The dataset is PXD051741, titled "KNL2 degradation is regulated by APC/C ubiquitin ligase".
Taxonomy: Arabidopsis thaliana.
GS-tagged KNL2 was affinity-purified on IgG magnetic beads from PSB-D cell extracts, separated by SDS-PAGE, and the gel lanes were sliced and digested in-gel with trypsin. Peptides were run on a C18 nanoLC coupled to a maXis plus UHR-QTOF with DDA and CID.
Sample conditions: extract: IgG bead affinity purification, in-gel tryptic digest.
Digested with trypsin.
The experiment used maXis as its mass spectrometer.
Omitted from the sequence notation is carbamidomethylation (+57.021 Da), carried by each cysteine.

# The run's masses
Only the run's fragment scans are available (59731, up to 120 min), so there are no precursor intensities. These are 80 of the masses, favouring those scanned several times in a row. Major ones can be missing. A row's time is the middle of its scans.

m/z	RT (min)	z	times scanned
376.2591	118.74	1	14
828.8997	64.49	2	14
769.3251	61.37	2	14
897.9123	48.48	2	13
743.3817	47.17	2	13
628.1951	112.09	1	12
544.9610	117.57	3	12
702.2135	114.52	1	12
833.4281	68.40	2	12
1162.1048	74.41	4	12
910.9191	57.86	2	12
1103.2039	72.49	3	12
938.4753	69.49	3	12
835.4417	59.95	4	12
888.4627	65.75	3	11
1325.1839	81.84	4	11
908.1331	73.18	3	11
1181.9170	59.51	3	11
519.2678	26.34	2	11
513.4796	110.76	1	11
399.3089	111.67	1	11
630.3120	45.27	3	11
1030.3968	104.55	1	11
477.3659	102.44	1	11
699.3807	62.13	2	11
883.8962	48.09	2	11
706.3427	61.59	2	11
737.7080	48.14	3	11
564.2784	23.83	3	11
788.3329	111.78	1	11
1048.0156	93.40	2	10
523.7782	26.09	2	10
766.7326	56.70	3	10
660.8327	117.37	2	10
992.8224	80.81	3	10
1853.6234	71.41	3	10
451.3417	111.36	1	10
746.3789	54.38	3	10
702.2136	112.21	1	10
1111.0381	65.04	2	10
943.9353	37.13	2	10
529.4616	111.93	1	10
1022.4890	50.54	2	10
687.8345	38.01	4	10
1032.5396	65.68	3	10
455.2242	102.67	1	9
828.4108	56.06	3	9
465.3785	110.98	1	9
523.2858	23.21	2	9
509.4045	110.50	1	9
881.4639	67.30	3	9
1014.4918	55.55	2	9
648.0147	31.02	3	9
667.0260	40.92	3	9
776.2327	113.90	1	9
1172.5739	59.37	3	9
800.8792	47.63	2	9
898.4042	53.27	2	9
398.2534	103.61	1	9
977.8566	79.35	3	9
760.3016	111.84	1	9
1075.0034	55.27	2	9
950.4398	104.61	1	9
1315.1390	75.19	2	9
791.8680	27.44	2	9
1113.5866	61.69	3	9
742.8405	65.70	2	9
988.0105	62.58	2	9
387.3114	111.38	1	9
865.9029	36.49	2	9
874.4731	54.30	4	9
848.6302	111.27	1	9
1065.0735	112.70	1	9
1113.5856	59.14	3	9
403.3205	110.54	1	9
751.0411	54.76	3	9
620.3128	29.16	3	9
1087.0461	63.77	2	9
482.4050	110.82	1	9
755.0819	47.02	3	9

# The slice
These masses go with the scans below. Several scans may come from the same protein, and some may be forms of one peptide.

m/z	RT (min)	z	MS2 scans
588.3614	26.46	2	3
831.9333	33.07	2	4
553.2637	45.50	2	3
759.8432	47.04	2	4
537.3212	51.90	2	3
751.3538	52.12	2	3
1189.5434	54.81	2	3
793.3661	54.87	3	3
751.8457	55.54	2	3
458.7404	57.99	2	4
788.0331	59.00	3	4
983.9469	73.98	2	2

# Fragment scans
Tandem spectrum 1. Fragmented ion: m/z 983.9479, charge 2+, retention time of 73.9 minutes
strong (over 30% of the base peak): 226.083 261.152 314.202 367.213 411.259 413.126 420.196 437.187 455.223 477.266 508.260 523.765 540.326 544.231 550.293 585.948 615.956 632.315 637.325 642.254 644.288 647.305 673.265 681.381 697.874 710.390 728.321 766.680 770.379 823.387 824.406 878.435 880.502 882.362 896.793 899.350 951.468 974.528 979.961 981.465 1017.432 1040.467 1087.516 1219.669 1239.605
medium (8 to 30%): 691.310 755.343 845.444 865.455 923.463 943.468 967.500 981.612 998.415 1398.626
Matched peaks: 550.293 is y5, 637.325 is y6, 951.468 is y8, 437.187 is b3
Best hit: SYWTESYVQWSPIGTY, likely
Protein: a variant or close relative of Eukaryotic translation initiation factor 3 subunit B (TIF3B1, Q9C5Z1), if the peptide is right

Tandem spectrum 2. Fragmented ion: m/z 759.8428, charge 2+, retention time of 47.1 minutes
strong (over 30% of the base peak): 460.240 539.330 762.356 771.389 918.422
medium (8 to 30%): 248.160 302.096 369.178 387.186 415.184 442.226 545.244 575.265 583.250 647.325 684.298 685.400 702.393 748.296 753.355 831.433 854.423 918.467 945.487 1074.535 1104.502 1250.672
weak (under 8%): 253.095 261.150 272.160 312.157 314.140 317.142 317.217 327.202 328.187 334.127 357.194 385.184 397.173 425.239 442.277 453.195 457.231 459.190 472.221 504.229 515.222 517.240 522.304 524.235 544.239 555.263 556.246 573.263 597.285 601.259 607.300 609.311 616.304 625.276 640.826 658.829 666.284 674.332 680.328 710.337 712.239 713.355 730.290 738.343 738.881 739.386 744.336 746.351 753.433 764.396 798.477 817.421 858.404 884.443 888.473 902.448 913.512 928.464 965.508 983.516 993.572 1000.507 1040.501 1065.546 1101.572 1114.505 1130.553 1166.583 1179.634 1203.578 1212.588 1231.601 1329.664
Matched peaks: 771.389 is y7, 460.240 is y4, 918.422 is y8, 583.250 is b5-H2O, 1104.502 is y9, 748.296 is b6, 854.423 is y8-CH4SO, 575.265 is y5, 684.298 is b6-CH4SO, 387.186 is a4, 415.184 is b4, 302.096 is b3, 248.160 is y2, 442.226 is y4-H2O, 1040.501 is y9-CH4SO, 524.235 is int(PVDPD), 397.173 is b4-H2O, 573.263 is a5, 730.290 is b6-H2O, 601.259 is b5, 504.229 is int(GLWM(ox)), 312.157 is int(PVD), 459.190 is int(M(ox)PVD), 674.332 is y6, 544.239 is y9-NH3++, 472.221 is int(N(deam)GLW), 357.194 is int(GLW)
Best hit: EN(deam)GLWM(ox)PVDPDTK, near certain
Protein: Eukaryotic translation initiation factor 3 subunit B (TIF3B1, Q9C5Z1)

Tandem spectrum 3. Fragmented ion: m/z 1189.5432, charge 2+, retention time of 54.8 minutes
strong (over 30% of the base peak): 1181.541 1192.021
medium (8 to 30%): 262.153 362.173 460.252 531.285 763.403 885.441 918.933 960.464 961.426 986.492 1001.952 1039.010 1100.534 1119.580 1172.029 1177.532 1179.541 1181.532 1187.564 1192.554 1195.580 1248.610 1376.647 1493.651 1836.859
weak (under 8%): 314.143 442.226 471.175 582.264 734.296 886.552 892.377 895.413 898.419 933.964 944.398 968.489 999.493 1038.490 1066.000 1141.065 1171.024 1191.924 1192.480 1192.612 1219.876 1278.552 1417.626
Matched peaks: 885.441 is y8, 1376.647 is y12, 1493.651 is b12, 460.252 is y4, 986.492 is y9, 1100.534 is y10, 531.285 is y5, 362.173 is b3, 1278.552 is b10, 582.264 is b5, 968.489 is y9-H2O
Best hit: M(ox)TLGYCFIEFNTPQEAQNAK, very likely
Protein: Eukaryotic translation initiation factor 3 subunit B (TIF3B1, Q9C5Z1)

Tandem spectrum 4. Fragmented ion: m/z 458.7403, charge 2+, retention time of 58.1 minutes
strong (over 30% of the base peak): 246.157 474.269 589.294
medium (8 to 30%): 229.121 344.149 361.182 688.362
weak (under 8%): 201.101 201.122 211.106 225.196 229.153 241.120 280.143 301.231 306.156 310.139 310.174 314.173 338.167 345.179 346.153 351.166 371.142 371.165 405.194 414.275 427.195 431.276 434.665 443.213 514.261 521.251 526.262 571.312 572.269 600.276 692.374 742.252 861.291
Matched peaks: 246.157 is y2, 474.269 is y4, 589.294 is y5, 688.362 is y6, 229.121 is b2, 361.182 is y3, 310.174 is b3-H2O, 201.122 is a2, 443.213 is b4, 314.173 is int(VVD), 572.269 is y5-NH3, 211.106 is b2-H2O
Best hit: EVVDIDAR, near certain
Protein: Eukaryotic translation initiation factor 3 subunit B (TIF3B1, Q9C5Z1)

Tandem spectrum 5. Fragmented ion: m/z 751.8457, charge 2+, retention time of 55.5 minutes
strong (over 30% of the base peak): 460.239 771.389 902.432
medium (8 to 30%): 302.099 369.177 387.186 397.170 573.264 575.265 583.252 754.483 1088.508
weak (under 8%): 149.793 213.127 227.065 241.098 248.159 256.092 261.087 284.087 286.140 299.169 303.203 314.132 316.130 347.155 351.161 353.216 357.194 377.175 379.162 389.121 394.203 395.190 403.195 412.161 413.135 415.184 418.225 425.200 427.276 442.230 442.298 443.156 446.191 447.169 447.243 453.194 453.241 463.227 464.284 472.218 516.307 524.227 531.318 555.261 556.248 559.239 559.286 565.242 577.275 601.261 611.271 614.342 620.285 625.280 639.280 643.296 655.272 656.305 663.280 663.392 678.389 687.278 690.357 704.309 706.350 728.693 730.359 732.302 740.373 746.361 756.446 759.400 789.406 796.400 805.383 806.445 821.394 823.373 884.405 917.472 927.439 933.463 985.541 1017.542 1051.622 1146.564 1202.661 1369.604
Relative to scan 2, the neutral mass is about 15.99 Da lighter. Recurring here: that scan's b3, b4, b5, y2, y4, y5 and y7. Shifted by that mass: scan 2's b6 to 732.302, y8 to 902.432, y9 to 1088.508.
Matched peaks: 771.389 is y7, 460.239 is y4, 902.432 is y8, 583.252 is b5-H2O, 1088.508 is y9, 302.099 is b3, 397.170 is b4-H2O, 575.265 is y5, 387.186 is a4, 573.264 is a5, 601.261 is b5, 732.302 is b6, 625.280 is int(PVDPDT), 442.230 is y4-H2O, 415.184 is b4, 286.140 is int(N(deam)GL), 284.087 is b3-H2O, 472.218 is int(N(deam)GLW), 357.194 is int(GLW), 704.309 is a6, 248.159 is y2, 227.065 is b2-H2O, 314.132 is int(PDT)
Best hit: EN(deam)GLWMPVDPDTK, near certain
Protein: Eukaryotic translation initiation factor 3 subunit B (TIF3B1, Q9C5Z1)

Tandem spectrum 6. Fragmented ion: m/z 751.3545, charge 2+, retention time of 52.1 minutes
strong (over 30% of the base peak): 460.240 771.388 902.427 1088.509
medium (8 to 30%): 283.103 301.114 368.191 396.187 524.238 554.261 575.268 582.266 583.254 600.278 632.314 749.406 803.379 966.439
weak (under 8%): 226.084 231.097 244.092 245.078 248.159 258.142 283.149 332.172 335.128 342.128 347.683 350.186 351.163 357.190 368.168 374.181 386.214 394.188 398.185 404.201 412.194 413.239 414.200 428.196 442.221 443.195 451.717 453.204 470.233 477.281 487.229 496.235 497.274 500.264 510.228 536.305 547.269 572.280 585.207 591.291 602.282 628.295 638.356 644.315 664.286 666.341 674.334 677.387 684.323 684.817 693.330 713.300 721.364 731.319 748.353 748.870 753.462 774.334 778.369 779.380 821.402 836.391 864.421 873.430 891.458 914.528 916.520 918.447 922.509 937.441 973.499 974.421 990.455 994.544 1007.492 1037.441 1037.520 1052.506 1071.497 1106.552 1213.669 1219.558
Against scan 5, this peptide measures about 0.98 Da lighter. Recurring here: scan 5's y2, y4, y5, y7, y8 and y9. Shifted by that mass: that scan's b3 to 301.114, b4 to 414.200, b5 to 600.278, b6 to 731.319.
Matched peaks: 771.388 is y7, 460.240 is y4, 902.427 is y8, 1088.509 is y9, 582.266 is b5-H2O, 301.114 is b3, 575.268 is y5, 600.278 is b5, 583.254 is b5-NH3, 283.103 is b3-H2O, 396.187 is b4-H2O, 524.238 is int(PVDPD), 414.200 is b4, 244.092 is b2, 357.190 is int(GLW), 451.717 is y8++, 674.334 is y6, 248.159 is y2, 731.319 is b6, 226.084 is b2-H2O, 713.300 is b6-H2O, 443.195 is int(MPVD), 572.280 is a5
Best hit: ENGLWMPVDPDTK, near certain
Protein: Eukaryotic translation initiation factor 3 subunit B (TIF3B1, Q9C5Z1)

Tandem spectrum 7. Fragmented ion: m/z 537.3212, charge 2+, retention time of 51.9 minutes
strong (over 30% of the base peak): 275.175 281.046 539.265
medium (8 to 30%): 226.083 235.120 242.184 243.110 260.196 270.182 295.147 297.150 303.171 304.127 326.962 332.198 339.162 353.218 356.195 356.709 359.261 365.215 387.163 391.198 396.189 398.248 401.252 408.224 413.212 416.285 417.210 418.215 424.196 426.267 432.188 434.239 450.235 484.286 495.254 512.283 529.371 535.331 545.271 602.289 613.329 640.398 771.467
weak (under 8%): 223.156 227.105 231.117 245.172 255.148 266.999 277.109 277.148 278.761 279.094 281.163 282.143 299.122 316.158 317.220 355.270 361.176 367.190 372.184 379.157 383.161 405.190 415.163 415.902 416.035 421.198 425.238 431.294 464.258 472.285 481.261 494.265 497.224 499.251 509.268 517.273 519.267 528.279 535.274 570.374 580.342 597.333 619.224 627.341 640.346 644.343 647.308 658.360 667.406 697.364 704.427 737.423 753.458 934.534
Matched peaks: 275.175 is a2, 545.271 is b4, 413.212 is int(NQLG), 771.467 is y7, 416.285 is y4, 260.196 is y2, 303.171 is b2, 640.398 is y6-NH3, 529.371 is y5, 242.184 is y2-H2O, 417.210 is b3, 356.195 is int(NQL), 270.182 is int(LGV), 359.261 is y3, 658.360 is b5, 517.273 is a4, 934.534 is y8, 697.364 is b6-H2O, 640.346 is b5-H2O
Best hit: (+26)-IYNQLGVIK, very likely
Protein: Eukaryotic translation initiation factor 3 subunit B (TIF3B1, Q9C5Z1)

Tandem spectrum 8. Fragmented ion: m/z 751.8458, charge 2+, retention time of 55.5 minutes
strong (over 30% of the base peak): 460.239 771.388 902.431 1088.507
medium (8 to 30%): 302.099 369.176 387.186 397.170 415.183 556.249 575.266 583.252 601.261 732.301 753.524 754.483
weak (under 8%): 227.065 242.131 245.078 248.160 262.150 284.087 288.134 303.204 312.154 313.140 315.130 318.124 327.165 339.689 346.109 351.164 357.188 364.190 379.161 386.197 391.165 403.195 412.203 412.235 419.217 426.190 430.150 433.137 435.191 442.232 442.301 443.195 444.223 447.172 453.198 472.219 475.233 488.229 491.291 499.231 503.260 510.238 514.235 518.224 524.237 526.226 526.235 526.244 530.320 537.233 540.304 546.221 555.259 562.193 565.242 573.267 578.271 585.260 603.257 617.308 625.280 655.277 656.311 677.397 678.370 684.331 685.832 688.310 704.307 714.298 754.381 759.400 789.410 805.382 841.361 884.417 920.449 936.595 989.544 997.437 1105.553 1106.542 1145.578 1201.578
Same precursor as scan 5 and at about the same time. Shared peaks include scan 5's b5, b6, y2, y4, y5, y7, y8 and y9.
Matched peaks: 771.388 is y7, 460.239 is y4, 902.431 is y8, 1088.507 is y9, 583.252 is b5-H2O, 387.186 is a4, 302.099 is b3, 575.266 is y5, 732.301 is b6, 415.183 is b4, 397.170 is b4-H2O, 601.261 is b5, 573.267 is a5, 284.087 is b3-H2O, 442.232 is y4-H2O, 472.219 is int(N(deam)GLW), 227.065 is b2-H2O, 318.124 is int(WM), 248.160 is y2, 524.237 is int(PVDPD), 312.154 is int(PVD), 625.280 is int(PVDPDT), 704.307 is a6, 884.417 is y8-H2O, 443.195 is int(MPVD), 386.197 is y7++, 714.298 is b6-H2O, 245.078 is b2, 488.229 is int(GLWM)
Best hit: EN(deam)GLWMPVDPDTK, near certain
Protein: Eukaryotic translation initiation factor 3 subunit B (TIF3B1, Q9C5Z1)

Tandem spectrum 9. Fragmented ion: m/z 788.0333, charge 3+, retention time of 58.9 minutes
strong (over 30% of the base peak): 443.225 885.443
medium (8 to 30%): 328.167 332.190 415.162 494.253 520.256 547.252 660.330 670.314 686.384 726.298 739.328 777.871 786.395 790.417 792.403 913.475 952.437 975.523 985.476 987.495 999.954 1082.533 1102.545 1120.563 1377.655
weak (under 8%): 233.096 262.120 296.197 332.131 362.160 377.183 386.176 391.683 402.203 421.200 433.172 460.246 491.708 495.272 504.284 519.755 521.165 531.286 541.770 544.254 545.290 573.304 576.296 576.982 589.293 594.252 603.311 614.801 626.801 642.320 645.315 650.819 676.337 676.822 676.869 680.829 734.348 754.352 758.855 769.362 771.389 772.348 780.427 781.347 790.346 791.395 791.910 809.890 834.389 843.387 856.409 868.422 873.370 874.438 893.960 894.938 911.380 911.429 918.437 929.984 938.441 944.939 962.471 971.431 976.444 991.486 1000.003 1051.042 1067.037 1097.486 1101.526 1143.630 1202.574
Against scan 3, the neutral mass is about 15.99 Da lighter. Shared peaks include scan 3's y4, y5 and y8.
Matched peaks: 885.443 is y8, 443.225 is y8++, 999.954 is y17-H2O++, 328.167 is b3-H2O, 1082.533 is y10-H2O, 332.190 is y3, 726.298 is b6, 660.330 is y6, 1097.486 is b9-H2O, 531.286 is y5, 460.246 is y4, 233.096 is b2, 541.770 is y10-H2O++, 642.320 is y6-H2O, 971.431 is y16-H2O++, 873.370 is b7, 809.890 is y14-H2O++, 868.422 is y8-NH3
Best hit: MTLGYCFIEFNTPQEAQNAK, very likely
Protein: Eukaryotic translation initiation factor 3 subunit B (TIF3B1, Q9C5Z1)

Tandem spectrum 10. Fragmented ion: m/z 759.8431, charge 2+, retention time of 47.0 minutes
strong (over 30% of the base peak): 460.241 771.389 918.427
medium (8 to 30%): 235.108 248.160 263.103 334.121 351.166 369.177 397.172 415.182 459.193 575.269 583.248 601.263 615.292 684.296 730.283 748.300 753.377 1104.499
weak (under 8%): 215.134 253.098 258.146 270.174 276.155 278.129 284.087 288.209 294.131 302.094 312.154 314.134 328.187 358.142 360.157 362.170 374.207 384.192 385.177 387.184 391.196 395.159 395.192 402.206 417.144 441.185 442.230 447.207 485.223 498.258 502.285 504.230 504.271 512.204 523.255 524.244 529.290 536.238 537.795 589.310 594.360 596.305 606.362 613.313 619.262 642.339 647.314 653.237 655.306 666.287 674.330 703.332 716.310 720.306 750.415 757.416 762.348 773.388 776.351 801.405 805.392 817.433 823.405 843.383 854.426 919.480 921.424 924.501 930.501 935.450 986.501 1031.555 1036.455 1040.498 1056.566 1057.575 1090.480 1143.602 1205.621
The same precursor as scan 2 and at about the same time. Shared peaks include scan 2's b6, y2, y4, y5, y6, y7, y8 and y9.
Matched peaks: 771.389 is y7, 460.241 is y4, 918.427 is y8, 575.269 is y5, 583.248 is b5-H2O, 730.283 is b6-H2O, 415.182 is b4, 1104.499 is y9, 397.172 is b4-H2O, 753.377 is y7-H2O, 334.121 is int(WM(ox)), 459.193 is int(M(ox)PVD), 748.300 is b6, 248.160 is y2, 601.263 is b5, 684.296 is b6-CH4SO, 854.426 is y8-CH4SO, 312.154 is int(PVD), 442.230 is y4-H2O, 284.087 is b3-H2O, 314.134 is int(PDT), 720.306 is a6, 302.094 is b3, 447.207 is int(LWM(ox)), 504.230 is int(GLWM(ox)), 674.330 is y6
Best hit: EN(deam)GLWM(ox)PVDPDTK, very likely
Protein: Eukaryotic translation initiation factor 3 subunit B (TIF3B1, Q9C5Z1)

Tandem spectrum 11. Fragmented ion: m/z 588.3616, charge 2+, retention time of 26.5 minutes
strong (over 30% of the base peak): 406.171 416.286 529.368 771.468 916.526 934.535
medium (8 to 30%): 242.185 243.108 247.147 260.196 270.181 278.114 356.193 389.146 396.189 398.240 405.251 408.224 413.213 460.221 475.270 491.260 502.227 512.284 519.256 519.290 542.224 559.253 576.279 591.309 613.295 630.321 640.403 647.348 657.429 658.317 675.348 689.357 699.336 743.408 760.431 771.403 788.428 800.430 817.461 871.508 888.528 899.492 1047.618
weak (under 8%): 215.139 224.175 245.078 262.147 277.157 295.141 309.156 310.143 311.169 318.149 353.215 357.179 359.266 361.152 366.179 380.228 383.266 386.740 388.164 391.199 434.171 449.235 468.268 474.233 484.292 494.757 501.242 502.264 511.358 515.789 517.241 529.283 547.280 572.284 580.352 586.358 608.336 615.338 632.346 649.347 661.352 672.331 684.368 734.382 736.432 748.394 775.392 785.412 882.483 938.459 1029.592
Compared with scan 7, this peptide measures about 102.08 Da heavier. Shared peaks include that scan's y2, y3, y4, y5, y7 and y8. Moved by the same mass: that scan's b2 to 405.251 (b3 here), b3 to 519.290 (b4 here), b4 to 647.348 (b5 here), b5 to 760.431 (b6 here).
Matched peaks: 934.535 is y8, 416.286 is y4, 406.171 is int(YNQ), 771.468 is y7, 916.526 is b8, 529.368 is y5, 817.461 is b7, 1047.618 is y9, 519.256 is int(IYNQ), 647.348 is b5, 260.196 is y2, 413.213 is int(NQLG), 243.108 is int(NQ), 630.321 is b5-NH3, 270.181 is int(LGV), 899.492 is b8-NH3, 278.114 is int(YN), 657.429 is y6, 760.431 is b6, 800.430 is b7-NH3, 640.403 is y6-NH3, 888.528 is a8, 356.193 is int(NQL), 743.408 is b6-NH3, 405.251 is b3, 398.240 is int(QLGV), 242.185 is b2, 519.290 is b4, 383.266 is int(LGVI), 391.199 is int(IYN), 359.266 is y3, 1029.592 is b9, 224.175 is b2-H2O, 502.264 is b4-NH3
Best hit: KIYNQLGVIK, near certain
Protein: Eukaryotic translation initiation factor 3 subunit B (TIF3B1, Q9C5Z1)

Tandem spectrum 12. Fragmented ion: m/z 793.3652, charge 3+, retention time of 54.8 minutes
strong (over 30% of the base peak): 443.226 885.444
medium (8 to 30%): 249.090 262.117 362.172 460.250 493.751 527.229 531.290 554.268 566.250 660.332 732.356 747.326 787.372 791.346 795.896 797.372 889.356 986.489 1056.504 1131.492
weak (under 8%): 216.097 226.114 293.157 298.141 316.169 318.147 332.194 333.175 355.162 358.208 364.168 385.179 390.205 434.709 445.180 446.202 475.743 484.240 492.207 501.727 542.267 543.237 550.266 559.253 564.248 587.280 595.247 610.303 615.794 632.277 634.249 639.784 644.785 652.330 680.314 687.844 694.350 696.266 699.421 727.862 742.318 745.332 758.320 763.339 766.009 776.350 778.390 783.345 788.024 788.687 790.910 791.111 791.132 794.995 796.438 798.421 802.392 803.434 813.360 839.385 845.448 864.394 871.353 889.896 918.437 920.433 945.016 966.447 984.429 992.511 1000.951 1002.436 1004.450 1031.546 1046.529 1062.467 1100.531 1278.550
The same neutral mass as scan 3, at another charge and at about the same time. Recurring here: scan 3's b3, b10, y4, y5, y8, y9 and y10.
Matched peaks: 885.444 is y8, 443.226 is y8++, 362.172 is b3, 249.090 is b2, 262.117 is int(FN), 531.290 is y5, 986.489 is y9, 787.372 is prec-H2O+++, 460.250 is y4, 1131.492 is b9, 889.356 is b7, 660.332 is y6, 1056.504 is y18-H2O++, 493.751 is y9++, 1278.550 is b10, 1100.531 is y10, 615.794 is y11-NH3++, 1002.436 is b8, 680.314 is y12-NH3++, 542.267 is y10-NH3++, 984.429 is b8-H2O, 355.162 is int(PQE), 216.097 is int(NT), 564.248 is b5-H2O, 492.207 is int(EFNT), 889.896 is y15-H2O++, 390.205 is int(FIE), 434.709 is y8-NH3++, 871.353 is b7-H2O, 332.194 is y3
Best hit: M(ox)TLGYCFIEFNTPQEAQNAK, near certain
Protein: Eukaryotic translation initiation factor 3 subunit B (TIF3B1, Q9C5Z1)

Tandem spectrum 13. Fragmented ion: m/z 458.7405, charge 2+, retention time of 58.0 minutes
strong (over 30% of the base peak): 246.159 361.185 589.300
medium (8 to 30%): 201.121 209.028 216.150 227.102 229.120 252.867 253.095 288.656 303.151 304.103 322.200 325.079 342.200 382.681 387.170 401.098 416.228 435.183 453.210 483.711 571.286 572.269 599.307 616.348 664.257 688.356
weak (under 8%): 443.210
Same precursor as scan 4 and at about the same time. The peaks in common include scan 4's b2, b4, y2, y3, y5 and y6.
Matched peaks: 246.159 is y2, 589.300 is y5, 361.185 is y3, 201.121 is a2, 572.269 is y5-NH3, 688.356 is y6, 229.120 is b2, 571.286 is y5-H2O, 443.210 is b4
Best hit: EVVDIDAR, near certain
Protein: Eukaryotic translation initiation factor 3 subunit B (TIF3B1, Q9C5Z1)

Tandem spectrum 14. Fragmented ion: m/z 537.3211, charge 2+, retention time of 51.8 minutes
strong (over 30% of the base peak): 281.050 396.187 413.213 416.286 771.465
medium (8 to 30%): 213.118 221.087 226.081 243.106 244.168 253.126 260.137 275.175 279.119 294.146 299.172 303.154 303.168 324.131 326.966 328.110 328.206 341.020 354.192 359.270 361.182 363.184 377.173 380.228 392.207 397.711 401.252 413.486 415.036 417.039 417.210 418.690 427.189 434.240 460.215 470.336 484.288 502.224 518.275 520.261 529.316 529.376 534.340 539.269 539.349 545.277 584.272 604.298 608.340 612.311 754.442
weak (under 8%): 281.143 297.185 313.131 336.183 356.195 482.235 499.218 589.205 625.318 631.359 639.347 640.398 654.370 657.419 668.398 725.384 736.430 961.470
Same precursor as scan 7 and at about the same time. Shared peaks include scan 7's b2, b3, b4, y3, y4, y5 and y7.
Matched peaks: 416.286 is y4, 413.213 is int(NQLG), 771.465 is y7, 545.277 is b4, 275.175 is a2, 417.210 is b3, 529.376 is y5, 359.270 is y3, 754.442 is y7-NH3, 303.168 is b2, 299.172 is int(QLG), 657.419 is y6, 640.398 is y6-NH3
Best hit: (+26)-IYNQLGVIK, very likely
Protein: Eukaryotic translation initiation factor 3 subunit B (TIF3B1, Q9C5Z1)

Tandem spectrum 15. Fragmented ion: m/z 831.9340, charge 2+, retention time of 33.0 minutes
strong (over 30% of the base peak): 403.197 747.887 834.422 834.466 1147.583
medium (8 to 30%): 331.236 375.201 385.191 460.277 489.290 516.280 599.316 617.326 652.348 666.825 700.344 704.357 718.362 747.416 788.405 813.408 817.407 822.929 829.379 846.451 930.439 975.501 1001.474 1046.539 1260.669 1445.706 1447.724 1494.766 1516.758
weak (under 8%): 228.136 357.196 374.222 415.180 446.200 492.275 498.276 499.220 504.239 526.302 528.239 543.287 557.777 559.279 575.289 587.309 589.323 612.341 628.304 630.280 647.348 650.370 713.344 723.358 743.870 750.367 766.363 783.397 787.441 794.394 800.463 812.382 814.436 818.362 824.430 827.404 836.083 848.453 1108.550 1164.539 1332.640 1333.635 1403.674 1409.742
Matched peaks: 1147.583 is y10, 403.197 is b4, 747.887 is y13++, 516.280 is b5, 1046.539 is y9, 975.501 is y8, 331.236 is y3, 1260.669 is y11, 846.451 is y7, 460.277 is y4, 617.326 is b6, 822.929 is prec-H2O++, 817.407 is b8, 385.191 is b4-H2O, 1445.706 is b13, 718.362 is y6, 1494.766 is y13, 375.201 is a4, 700.344 is y6-H2O, 666.825 is b12++, 1516.758 is b14, 599.316 is b6-H2O, 723.358 is b13++, 1333.635 is b12 M+1, 589.323 is y5, 783.397 is y14++, 498.276 is b5-H2O, 750.367 is b14-NH3++, 1332.640 is b12, 228.136 is a3
Best hit: PASFLTAEKEEEIAK, near certain
Protein: a variant or close relative of Eukaryotic translation initiation factor 3 subunit B (TIF3B1, Q9C5Z1)

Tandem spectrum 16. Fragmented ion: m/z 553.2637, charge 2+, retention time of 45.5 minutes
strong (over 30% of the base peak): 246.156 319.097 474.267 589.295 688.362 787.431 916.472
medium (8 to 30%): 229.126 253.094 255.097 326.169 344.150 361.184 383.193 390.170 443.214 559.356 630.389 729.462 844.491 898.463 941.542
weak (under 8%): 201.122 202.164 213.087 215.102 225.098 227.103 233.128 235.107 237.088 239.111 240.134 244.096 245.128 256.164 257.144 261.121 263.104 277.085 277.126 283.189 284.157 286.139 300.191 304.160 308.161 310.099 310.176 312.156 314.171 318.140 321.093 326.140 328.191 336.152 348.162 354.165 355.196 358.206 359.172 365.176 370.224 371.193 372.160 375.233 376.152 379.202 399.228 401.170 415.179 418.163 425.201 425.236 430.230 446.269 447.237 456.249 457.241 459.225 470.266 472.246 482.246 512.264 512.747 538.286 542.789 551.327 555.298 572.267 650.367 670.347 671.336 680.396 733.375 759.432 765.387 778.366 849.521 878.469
Relative to scan 13, the neutral mass is about 189.05 Da heavier. Shared peaks include that scan's y2, y3, y5 and y6. Moved by the same mass: scan 13's b2 to 418.163 (b3 here).
Matched peaks: 246.156 is y2, 688.362 is y6, 916.472 is y8, 474.267 is y4, 589.295 is y5, 319.097 is b2, 787.431 is y7, 255.097 is b2-CH4SO, 898.463 is y8-H2O, 361.184 is y3, 390.170 is a3, 443.214 is int(EVVD), 314.171 is int(VVD), 572.267 is y5-NH3, 354.165 is b3-CH4SO, 457.241 is y4-NH3, 671.336 is y6-NH3, 415.179 is int(DIDA), 215.102 is int(VD), 418.163 is b3, 670.347 is y6-H2O
Best hit: (ac)-M(ox)EVVDIDAR, near certain
Protein: Eukaryotic translation initiation factor 3 subunit B (TIF3B1, Q9C5Z1)

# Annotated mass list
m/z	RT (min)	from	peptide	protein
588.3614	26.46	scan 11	KIYNQLGVIK	TIF3B1
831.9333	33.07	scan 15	PASFLTAEKEEEIAK	a variant or close relative of TIF3B1
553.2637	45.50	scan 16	(ac)-M(ox)EVVDIDAR	TIF3B1
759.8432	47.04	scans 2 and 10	EN(deam)GLWM(ox)PVDPDTK	TIF3B1
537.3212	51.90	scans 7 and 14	(+26)-IYNQLGVIK	TIF3B1
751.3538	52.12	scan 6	ENGLWMPVDPDTK	TIF3B1
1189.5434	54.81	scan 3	M(ox)TLGYCFIEFNTPQEAQNAK	TIF3B1
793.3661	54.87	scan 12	M(ox)TLGYCFIEFNTPQEAQNAK	TIF3B1
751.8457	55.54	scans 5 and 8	EN(deam)GLWMPVDPDTK	TIF3B1
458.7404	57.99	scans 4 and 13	EVVDIDAR	TIF3B1
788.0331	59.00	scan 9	MTLGYCFIEFNTPQEAQNAK	TIF3B1
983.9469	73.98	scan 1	SYWTESYVQWSPIGTY (uncertain)	a variant or close relative of TIF3B1, if the peptide is right

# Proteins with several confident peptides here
- Scans 2, 3, 4, 5, 6, 7, 8, 9, 10, 11, 12, 13, 14, 15 and 16: 7 peptides of Eukaryotic translation initiation factor 3 subunit B (TIF3B1, Q9C5Z1) or of its close relatives. Scan 1 may belong here too.